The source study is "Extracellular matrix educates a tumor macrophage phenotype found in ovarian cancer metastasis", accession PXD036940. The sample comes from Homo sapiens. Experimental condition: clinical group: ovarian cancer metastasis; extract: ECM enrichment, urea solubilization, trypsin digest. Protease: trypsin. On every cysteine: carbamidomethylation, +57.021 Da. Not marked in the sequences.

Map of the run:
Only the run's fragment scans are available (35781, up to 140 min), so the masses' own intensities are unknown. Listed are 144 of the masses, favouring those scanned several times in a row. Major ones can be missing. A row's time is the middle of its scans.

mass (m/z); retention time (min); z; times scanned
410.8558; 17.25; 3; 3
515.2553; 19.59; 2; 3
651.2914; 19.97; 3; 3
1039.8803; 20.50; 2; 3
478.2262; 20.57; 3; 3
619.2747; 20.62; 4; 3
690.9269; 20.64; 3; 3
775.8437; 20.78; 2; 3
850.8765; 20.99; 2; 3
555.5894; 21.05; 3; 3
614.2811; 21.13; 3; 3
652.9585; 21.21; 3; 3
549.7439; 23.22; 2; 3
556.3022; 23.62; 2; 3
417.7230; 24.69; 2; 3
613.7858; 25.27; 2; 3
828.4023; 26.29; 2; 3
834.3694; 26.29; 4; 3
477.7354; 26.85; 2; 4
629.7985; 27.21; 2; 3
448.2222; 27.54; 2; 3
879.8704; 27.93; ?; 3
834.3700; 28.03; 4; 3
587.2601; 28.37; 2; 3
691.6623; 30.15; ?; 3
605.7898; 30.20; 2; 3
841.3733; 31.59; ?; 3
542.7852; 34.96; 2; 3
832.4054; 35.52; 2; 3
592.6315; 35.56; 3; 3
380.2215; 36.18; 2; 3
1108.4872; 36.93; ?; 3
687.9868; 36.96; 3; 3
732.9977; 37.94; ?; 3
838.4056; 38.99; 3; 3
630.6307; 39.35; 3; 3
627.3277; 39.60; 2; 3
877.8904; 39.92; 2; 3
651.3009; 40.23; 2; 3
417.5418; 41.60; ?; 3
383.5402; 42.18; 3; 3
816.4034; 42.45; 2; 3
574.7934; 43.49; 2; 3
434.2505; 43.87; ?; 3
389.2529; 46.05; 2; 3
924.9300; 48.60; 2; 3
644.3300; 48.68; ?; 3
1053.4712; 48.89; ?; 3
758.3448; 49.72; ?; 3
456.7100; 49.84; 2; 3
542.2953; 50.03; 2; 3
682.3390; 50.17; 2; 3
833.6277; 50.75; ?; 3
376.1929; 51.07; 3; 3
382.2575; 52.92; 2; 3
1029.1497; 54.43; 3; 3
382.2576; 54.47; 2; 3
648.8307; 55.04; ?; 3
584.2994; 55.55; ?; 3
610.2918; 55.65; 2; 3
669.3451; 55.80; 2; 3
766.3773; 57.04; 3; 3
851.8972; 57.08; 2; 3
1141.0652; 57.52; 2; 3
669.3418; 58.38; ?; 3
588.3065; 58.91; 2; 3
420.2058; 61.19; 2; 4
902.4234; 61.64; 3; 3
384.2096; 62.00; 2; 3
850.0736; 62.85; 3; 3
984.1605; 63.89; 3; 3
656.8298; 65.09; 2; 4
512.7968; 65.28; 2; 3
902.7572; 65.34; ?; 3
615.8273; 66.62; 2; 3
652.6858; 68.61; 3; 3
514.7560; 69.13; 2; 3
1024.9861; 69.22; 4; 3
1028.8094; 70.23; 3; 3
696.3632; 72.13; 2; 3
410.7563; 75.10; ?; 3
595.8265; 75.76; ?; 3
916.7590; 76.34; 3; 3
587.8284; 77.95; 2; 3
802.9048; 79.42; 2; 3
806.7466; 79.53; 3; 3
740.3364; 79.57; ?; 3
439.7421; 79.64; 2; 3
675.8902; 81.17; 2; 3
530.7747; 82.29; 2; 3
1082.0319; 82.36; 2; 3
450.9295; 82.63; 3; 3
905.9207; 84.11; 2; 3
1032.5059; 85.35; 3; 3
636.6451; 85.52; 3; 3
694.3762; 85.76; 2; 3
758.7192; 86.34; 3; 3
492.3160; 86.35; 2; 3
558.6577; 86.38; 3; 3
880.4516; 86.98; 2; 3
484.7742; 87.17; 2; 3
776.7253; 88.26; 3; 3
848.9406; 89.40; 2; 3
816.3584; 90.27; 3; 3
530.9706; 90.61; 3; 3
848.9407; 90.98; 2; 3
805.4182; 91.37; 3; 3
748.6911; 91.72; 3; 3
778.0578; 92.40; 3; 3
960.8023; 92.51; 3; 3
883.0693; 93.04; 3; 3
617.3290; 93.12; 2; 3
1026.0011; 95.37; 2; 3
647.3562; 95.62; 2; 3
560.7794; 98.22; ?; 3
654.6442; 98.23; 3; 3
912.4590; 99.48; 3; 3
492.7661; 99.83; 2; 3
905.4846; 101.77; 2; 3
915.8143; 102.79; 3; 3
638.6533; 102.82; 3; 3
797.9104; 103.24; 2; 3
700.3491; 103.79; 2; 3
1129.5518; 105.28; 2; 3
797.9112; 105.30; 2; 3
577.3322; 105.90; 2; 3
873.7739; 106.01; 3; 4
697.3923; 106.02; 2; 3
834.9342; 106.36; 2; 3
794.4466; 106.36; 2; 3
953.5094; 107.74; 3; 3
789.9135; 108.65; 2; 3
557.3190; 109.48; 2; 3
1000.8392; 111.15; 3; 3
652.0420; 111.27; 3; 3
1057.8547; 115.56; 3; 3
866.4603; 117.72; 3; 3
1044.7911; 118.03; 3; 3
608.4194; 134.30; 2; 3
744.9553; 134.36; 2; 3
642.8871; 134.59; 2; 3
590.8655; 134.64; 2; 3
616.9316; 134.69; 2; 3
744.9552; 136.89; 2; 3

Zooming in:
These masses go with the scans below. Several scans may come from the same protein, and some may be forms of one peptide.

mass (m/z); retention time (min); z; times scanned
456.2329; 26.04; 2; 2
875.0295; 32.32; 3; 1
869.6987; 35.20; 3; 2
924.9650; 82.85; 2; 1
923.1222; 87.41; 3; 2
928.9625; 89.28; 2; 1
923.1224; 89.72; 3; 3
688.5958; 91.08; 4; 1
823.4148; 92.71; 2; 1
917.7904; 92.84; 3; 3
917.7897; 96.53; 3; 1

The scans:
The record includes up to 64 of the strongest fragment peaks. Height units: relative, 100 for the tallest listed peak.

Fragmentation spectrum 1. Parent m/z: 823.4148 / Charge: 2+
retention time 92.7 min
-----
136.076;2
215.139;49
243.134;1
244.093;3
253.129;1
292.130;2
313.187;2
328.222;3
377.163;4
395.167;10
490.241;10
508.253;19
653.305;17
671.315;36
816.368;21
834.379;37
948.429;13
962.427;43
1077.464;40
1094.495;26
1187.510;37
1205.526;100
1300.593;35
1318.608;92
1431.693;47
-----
Proposed peptide: EQHLYYQDQLLPV, secure
Source protein: Tryptase beta-2 (TPSB2, P20231) (or a close relative)
Peak labels:
b9	1205.526
b10	1318.608
y2	215.139
b11	1431.693
b8	1077.464
b6	834.379
b9-H2O	1187.510
b5	671.315
b10-H2O	1300.593
b6-H2O	816.368
b4	508.253
b5-H2O	653.305
b3	395.167
b4-H2O	490.241
internal-QD	244.093
y3	328.222
Imm-Y	136.076
internal-YQ	292.130

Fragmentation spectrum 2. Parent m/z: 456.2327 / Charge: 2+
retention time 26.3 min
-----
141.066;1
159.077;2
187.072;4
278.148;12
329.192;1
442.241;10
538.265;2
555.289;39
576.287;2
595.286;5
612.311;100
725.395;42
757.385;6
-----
Proposed peptide: GEIGP(ox)P(ox)GPR, favoured
Source protein: Collagen alpha-1(V) chain (COL5A1, P20908), if the peptide is right
Peak labels:
y6	612.311
y7	725.395
y5	555.289
y5^2+	278.148
y4	442.241
y6-NH3	595.286
b2	187.072
y5-NH3	538.265
a2	159.077
y3	329.192

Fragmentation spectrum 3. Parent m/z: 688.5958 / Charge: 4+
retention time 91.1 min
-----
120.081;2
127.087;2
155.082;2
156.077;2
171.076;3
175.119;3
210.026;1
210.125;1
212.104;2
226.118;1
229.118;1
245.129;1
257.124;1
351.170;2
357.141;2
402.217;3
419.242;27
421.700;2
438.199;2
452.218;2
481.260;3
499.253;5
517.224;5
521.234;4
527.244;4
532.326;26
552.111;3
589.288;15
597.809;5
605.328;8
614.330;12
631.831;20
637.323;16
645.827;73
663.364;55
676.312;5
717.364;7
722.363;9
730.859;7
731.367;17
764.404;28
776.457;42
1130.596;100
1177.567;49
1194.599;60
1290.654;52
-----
Proposed peptide: GPP(ox)GRP(ox)GLP(ox)GADGLP(ox)GPP(ox)GTM(ox)LMLPFR, outside chance
Source protein: Collagen alpha-1(V) chain (COL5A1, P20908) (or a close relative), if the peptide is right
Peak labels:
b14^2+	645.827
y10	1194.599
y5	663.364
b14	1290.654
b13	1177.567
y6	776.457
b8	764.404
y3	419.242
y4	532.326
y13^2+	731.367
b14-NH3^2+	637.323
b13^2+	589.288
y13-H2O^2+	722.363
b16^2+	730.859
y10^2+	597.809
internal-P(ox)GADGL	527.244
internal-P(ox)G	171.076
y1	175.119
y3-NH3	402.217
b5	481.260
b2	155.082
a2	127.087
Imm-F	120.081
internal-P(ox)GPP(ox)G	438.199
internal-P(ox)GAD	357.141
internal-PF	245.129
y3^2+	210.125

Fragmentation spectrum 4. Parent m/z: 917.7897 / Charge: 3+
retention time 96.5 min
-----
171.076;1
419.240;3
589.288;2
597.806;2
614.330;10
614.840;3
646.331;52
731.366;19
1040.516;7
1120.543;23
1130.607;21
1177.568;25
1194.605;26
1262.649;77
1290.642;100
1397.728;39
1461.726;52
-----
Proposed peptide: GP(ox)P(ox)GRP(ox)GLPGADGLP(ox)GPP(ox)GTM(ox)LMLPFR, outside chance; GP(ox)P(ox)GRP(ox)GLPGADGLP(ox)GPPGTM(ox)LM(ox)LPFR, outside chance
Same sequence; the site is what is uncertain.
Source protein: Collagen alpha-1(V) chain (COL5A1, P20908) (or a close relative), if the peptide is right
Peak labels under the best match:
b14	1290.642
a14	1262.649
y11^2+	646.331
y13	1461.726
y13-CH4SO	1397.728
y10	1194.605
b13	1177.568
b12	1120.543
y10-CH4SO	1130.607
y13^2+	731.366
y11-CH4SO^2+	614.330
y3	419.240
y10^2+	597.806
b13^2+	589.288
b2	171.076

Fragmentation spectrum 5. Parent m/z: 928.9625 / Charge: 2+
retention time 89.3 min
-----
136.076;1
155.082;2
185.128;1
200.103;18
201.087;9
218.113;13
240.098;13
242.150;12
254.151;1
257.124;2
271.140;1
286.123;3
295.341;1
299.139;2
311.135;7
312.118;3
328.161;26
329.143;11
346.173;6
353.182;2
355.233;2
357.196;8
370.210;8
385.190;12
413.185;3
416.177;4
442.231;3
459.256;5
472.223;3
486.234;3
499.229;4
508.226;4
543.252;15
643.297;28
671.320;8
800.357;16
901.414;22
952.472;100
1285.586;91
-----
Proposed peptide: GPMVSAQESQAQAILQQA, secure
Source protein: Collagen alpha-1(V) chain (COL5A1, P20908)
Peak labels:
b13	1285.586
y3-H2O	328.161
y2-H2O	200.103
b8	800.357
y2	218.113
internal-LQ	242.150
b4	385.190
y3-NH3	329.143
y2-NH3	201.087
b7	671.320
internal-LQQ	370.210
a4	357.196
y3	346.173
y4	459.256
internal-SAQE	416.177
b3	286.123
y4-NH3	442.231
b5	472.223
internal-QQ	257.124
b2	155.082
internal-ILQ	355.233
internal-AQA	271.140
internal-AI	185.128

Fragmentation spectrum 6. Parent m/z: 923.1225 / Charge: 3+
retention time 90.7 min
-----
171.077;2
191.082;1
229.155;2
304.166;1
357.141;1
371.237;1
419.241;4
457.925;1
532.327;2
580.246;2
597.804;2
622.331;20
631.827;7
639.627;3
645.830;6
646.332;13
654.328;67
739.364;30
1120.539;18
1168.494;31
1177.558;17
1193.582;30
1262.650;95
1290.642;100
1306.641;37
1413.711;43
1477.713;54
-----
Proposed peptide: none found

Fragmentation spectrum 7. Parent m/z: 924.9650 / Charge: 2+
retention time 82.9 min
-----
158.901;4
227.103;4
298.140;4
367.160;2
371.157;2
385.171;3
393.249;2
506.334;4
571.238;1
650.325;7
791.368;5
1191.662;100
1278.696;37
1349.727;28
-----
Proposed peptide: SGEPEASPSADTTILFVK, probable
Source protein: Translocon-associated protein subunit alpha (SSR1, P43307)
Peak labels:
y11	1191.662
y12	1278.696
y13	1349.727
internal-EP	227.103
internal-PEA	298.140
y4	506.334
internal-PEAS	385.171
b4	371.157
y3	393.249
b6	571.238

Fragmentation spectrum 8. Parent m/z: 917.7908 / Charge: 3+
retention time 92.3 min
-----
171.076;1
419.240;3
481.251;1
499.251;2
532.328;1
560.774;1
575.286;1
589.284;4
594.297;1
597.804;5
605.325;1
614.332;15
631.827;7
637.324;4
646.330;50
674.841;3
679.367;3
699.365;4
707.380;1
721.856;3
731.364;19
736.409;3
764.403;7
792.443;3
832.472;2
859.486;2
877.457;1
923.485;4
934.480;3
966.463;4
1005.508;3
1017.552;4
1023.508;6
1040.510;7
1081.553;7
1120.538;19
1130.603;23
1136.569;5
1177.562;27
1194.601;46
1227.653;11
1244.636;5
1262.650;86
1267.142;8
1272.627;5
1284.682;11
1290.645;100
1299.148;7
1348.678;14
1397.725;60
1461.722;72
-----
Proposed peptide: GPP(ox)GRP(ox)GLP(ox)GADGLP(ox)GPP(ox)GTMLM(ox)LPFR, favoured
Source protein: Collagen alpha-1(V) chain (COL5A1, P20908) (or a close relative), if the peptide is right
Peak labels:
b14	1290.645
a14	1262.650
y13	1461.722
y13-CH4SO	1397.725
y11^2+	646.330
y10	1194.601
b13	1177.562
y10-CH4SO	1130.603
b12	1120.538
y13^2+	731.364
y11-CH4SO^2+	614.332
y12	1348.678
y12-CH4SO	1284.682
y11-CH4SO	1227.653
y25-CH4SO^2+	1267.142
y9	1081.553
y25^2+	1299.148
b8	764.403
y10^2+	597.804
b14-H2O	1272.627
y7	923.485
b13^2+	589.284
y9-CH4SO	1017.552
y13-CH4SO^2+	699.365
b16-H2O^2+	721.856
a8	736.409
y6	792.443
b11	1005.508
b10	934.480
y3	419.240
y12^2+	674.841
y7-CH4SO	859.486
y4	532.328
internal-P(ox)G	171.076
b5	481.251
b6	594.297
b9	877.457
b12^2+	560.774

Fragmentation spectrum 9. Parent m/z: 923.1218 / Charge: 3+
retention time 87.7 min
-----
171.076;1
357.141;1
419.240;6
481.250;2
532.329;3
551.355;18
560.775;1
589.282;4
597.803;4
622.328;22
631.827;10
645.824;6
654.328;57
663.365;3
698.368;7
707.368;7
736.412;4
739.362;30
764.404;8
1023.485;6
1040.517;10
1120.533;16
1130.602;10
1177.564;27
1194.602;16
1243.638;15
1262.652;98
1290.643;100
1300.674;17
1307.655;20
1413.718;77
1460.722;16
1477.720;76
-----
Proposed peptide: GPP(ox)GRP(ox)GLP(ox)GADGLP(ox)GP(ox)P(ox)GTM(ox)LMLPFR, outside chance; GP(ox)PGRP(ox)GLP(ox)GADGLP(ox)GP(ox)P(ox)GTM(ox)LMLPFR, outside chance
Same sequence; the site is what is uncertain.
Source protein: Collagen alpha-1(V) chain (COL5A1, P20908) (or a close relative), if the peptide is right
Peak labels under the best match:
b14	1290.643
a14	1262.652
y13-CH4SO	1413.718
y13	1477.720
y11^2+	654.328
y13^2+	739.362
b13	1177.564
y11-CH4SO^2+	622.328
y11	1307.655
y12-CH4SO	1300.674
b16	1460.722
y10	1194.602
b12	1120.533
y10-CH4SO	1130.602
b8	764.404
b14^2+	645.824
y3	419.240
y10^2+	597.803
a8	736.412
b13^2+	589.282
y5	663.365
y4	532.329
b5	481.250
internal-P(ox)GAD	357.141
b12^2+	560.775
internal-P(ox)G	171.076

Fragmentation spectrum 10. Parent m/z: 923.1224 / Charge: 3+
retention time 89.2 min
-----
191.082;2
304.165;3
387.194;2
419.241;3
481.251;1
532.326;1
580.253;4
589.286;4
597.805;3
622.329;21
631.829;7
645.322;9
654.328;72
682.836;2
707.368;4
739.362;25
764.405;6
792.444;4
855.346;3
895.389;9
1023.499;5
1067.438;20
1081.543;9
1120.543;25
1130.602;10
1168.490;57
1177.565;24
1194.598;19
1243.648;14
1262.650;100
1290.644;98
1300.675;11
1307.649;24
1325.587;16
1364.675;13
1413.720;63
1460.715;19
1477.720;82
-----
Proposed peptide: GPP(ox)GRP(ox)GLP(ox)GADGLP(ox)GP(ox)P(ox)GTMLM(ox)LPFR, outside chance
Source protein: Collagen alpha-1(V) chain (COL5A1, P20908) (or a close relative), if the peptide is right
Peak labels:
a14	1262.650
b14	1290.644
y13	1477.720
y11^2+	654.328
y13-CH4SO	1413.720
y13^2+	739.362
b12	1120.543
b13	1177.565
y11	1307.649
y11-CH4SO^2+	622.329
b16	1460.715
y10	1194.598
y11-CH4SO	1243.648
y12	1364.675
y12-CH4SO	1300.675
y10-CH4SO	1130.602
y11-H2O^2+	645.322
b8	764.405
y6	792.444
y13-CH4SO^2+	707.368
b13^2+	589.286
y3	419.241
y10^2+	597.805
y12^2+	682.836
y4	532.326
b5	481.251

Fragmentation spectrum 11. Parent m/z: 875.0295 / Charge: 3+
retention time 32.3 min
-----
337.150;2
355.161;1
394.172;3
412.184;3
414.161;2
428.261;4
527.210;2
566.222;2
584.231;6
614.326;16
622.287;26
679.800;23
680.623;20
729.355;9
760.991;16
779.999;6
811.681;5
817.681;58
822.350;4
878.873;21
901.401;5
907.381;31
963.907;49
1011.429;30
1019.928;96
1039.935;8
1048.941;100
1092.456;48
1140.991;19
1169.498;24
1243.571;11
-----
Proposed peptide: GDP(ox)GPSGP(ox)P(ox)GP(ox)P(ox)GDDGERGDDGEVGPR, favoured
Source protein: Collagen alpha-1(V) chain (COL5A1, P20908), if the peptide is right
Peak labels:
y21^2+	1048.941
y25^3+	817.681
y19^2+	963.907
y22^2+	1092.456
y18^2+	907.381
y20-H2O^2+	1011.429
y12^2+	622.287
y24^2+	1169.498
y13^2+	679.800
y17^2+	878.873
y23^2+	1140.991
y6	614.326
y12	1243.571
y7	729.355
y21-H2O^2+	1039.935
b7	584.231
y24^3+	779.999
y9	901.401
y16^2+	822.350
y4	428.261
internal-P(ox)GPSG	412.184
b6	527.210
b7-H2O	566.222
internal-P(ox)GPS	355.161

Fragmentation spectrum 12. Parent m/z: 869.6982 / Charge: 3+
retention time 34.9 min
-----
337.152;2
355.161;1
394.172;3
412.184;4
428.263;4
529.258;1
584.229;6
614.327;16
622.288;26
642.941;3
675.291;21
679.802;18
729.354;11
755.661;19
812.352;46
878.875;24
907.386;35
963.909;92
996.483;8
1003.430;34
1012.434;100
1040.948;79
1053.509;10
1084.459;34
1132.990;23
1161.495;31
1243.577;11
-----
Proposed peptide: GDP(ox)GPSGPP(ox)GP(ox)P(ox)GDDGERGDDGEVGPR, favoured
Source protein: Collagen alpha-1(V) chain (COL5A1, P20908), if the peptide is right
Peak labels:
y20^2+	1012.434
y19^2+	963.909
y21^2+	1040.948
y25^3+	812.352
y18^2+	907.386
y22^2+	1084.459
y20-H2O^2+	1003.430
y24^2+	1161.495
y12^2+	622.288
y17^2+	878.875
y23^2+	1132.990
y13^2+	679.802
y6	614.327
y12	1243.577
y7	729.354
b7	584.229
y4	428.263
internal-P(ox)GPSG	412.184
internal-P(ox)GPS	355.161
y10^2+	529.258

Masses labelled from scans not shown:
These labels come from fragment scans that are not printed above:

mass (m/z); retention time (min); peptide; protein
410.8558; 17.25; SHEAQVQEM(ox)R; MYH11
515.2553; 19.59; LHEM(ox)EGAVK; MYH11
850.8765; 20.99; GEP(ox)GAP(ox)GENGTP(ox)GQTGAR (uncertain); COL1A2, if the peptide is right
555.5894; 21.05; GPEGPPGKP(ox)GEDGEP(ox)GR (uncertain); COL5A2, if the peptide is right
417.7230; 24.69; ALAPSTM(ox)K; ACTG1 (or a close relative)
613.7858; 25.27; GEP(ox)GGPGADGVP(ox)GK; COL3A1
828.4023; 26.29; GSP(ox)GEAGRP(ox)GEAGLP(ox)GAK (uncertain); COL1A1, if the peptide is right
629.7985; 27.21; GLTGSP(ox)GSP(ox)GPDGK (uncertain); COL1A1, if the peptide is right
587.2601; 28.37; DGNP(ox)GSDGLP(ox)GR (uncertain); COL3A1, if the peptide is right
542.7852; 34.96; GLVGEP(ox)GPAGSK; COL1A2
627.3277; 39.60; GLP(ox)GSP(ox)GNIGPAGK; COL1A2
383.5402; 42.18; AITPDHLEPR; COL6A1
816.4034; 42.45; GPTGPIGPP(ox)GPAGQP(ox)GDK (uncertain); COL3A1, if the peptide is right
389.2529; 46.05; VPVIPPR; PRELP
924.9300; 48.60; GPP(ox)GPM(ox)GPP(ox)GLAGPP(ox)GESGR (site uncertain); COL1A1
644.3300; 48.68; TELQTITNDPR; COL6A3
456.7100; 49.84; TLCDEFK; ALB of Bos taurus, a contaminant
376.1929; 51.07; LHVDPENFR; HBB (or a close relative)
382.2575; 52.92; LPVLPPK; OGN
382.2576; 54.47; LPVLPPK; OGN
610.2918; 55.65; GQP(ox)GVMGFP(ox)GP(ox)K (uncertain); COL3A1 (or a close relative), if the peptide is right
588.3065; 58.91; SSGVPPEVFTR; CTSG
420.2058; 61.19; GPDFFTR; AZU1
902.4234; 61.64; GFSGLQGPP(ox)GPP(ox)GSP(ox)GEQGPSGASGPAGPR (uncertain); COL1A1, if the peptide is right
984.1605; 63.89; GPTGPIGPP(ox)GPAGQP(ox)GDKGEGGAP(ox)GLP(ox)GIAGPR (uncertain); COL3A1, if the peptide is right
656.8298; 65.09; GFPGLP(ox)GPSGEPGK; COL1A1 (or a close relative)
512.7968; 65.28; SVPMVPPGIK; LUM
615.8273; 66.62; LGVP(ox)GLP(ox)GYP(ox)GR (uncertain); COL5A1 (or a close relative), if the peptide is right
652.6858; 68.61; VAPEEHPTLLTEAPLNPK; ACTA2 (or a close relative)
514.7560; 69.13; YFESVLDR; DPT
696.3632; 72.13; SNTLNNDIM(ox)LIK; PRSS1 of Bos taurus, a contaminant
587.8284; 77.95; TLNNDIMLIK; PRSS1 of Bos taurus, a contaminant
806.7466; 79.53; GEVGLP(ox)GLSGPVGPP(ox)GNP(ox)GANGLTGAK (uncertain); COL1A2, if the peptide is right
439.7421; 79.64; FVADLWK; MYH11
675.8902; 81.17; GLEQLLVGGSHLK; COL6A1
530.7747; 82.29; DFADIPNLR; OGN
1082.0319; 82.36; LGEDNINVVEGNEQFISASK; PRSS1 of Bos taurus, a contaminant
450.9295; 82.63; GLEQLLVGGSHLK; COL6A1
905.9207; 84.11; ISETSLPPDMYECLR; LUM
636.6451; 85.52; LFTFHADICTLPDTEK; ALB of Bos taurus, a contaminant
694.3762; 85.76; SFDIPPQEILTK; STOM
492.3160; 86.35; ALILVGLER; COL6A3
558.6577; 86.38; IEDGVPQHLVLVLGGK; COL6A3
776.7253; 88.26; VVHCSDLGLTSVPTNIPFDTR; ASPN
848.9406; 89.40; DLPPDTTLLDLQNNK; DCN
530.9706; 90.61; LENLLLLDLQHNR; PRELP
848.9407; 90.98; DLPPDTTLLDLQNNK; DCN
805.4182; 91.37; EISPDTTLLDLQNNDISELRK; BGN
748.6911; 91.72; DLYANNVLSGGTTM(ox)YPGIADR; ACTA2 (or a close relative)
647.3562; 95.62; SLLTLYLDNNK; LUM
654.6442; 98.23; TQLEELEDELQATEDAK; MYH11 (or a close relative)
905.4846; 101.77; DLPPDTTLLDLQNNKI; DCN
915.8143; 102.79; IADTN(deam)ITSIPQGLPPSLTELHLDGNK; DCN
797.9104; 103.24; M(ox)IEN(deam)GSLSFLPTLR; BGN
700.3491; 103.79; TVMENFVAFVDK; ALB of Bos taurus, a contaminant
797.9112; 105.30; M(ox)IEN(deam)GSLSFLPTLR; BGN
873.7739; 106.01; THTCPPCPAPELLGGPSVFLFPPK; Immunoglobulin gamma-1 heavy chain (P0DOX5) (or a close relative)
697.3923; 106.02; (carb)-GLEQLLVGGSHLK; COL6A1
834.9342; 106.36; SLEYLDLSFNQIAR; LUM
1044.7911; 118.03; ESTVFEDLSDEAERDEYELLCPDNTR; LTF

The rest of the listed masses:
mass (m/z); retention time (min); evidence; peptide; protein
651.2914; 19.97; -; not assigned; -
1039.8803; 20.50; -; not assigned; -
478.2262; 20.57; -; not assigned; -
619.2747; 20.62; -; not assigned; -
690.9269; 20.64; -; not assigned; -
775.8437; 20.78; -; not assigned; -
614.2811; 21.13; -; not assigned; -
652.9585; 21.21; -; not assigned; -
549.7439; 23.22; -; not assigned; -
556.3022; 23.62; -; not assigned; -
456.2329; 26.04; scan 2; GEIGP(ox)P(ox)GPR (uncertain); COL5A1, if the peptide is right
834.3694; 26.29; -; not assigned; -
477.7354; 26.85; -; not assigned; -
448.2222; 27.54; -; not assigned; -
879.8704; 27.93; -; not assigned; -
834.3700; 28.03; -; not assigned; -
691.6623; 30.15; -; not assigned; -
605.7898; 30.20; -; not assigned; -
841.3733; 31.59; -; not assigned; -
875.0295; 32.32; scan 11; GDP(ox)GPSGP(ox)P(ox)GP(ox)P(ox)GDDGERGDDGEVGPR (uncertain); COL5A1, if the peptide is right
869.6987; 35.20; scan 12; GDP(ox)GPSGPP(ox)GP(ox)P(ox)GDDGERGDDGEVGPR (uncertain); COL5A1, if the peptide is right
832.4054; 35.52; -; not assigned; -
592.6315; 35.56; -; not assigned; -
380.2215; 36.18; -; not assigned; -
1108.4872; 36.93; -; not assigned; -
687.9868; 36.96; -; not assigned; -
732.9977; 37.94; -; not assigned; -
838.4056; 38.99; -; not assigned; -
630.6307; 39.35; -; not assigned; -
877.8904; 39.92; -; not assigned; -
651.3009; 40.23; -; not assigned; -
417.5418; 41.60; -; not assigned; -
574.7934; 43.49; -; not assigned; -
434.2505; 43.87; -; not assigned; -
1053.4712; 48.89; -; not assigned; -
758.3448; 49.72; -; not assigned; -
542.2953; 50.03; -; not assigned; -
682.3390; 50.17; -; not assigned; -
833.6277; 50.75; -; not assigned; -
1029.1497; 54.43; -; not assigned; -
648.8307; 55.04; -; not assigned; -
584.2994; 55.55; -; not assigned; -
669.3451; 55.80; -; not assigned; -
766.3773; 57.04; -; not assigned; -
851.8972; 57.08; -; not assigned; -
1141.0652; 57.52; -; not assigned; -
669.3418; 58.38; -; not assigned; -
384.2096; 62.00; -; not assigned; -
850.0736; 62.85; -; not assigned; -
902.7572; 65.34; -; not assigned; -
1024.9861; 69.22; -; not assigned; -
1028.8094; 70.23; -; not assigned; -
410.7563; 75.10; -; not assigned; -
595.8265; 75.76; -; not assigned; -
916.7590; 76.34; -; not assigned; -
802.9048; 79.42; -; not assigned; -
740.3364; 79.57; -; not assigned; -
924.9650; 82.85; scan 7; SGEPEASPSADTTILFVK; SSR1
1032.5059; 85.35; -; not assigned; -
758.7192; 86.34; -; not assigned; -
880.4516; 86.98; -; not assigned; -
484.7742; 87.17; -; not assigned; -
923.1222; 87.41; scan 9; GPP(ox)GRP(ox)GLP(ox)GADGLP(ox)GP(ox)P(ox)GTM(ox)LMLPFR (only a guess); COL5A1 (or a close relative), if the peptide is right
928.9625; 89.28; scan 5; GPMVSAQESQAQAILQQA; COL5A1
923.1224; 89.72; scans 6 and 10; GPP(ox)GRP(ox)GLP(ox)GADGLP(ox)GP(ox)P(ox)GTMLM(ox)LPFR (only a guess); COL5A1 (or a close relative), if the peptide is right
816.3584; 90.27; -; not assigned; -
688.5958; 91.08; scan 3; GPP(ox)GRP(ox)GLP(ox)GADGLP(ox)GPP(ox)GTM(ox)LMLPFR (only a guess); COL5A1 (or a close relative), if the peptide is right
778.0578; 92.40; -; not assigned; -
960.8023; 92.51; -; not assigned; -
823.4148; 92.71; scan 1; EQHLYYQDQLLPV; TPSB2 (or a close relative)
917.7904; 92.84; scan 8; GPP(ox)GRP(ox)GLP(ox)GADGLP(ox)GPP(ox)GTMLM(ox)LPFR (uncertain); COL5A1 (or a close relative), if the peptide is right
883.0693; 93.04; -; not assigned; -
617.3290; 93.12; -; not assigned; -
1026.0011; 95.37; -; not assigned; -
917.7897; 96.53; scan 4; GP(ox)P(ox)GRP(ox)GLPGADGLP(ox)GPP(ox)GTM(ox)LMLPFR (only a guess); COL5A1 (or a close relative), if the peptide is right
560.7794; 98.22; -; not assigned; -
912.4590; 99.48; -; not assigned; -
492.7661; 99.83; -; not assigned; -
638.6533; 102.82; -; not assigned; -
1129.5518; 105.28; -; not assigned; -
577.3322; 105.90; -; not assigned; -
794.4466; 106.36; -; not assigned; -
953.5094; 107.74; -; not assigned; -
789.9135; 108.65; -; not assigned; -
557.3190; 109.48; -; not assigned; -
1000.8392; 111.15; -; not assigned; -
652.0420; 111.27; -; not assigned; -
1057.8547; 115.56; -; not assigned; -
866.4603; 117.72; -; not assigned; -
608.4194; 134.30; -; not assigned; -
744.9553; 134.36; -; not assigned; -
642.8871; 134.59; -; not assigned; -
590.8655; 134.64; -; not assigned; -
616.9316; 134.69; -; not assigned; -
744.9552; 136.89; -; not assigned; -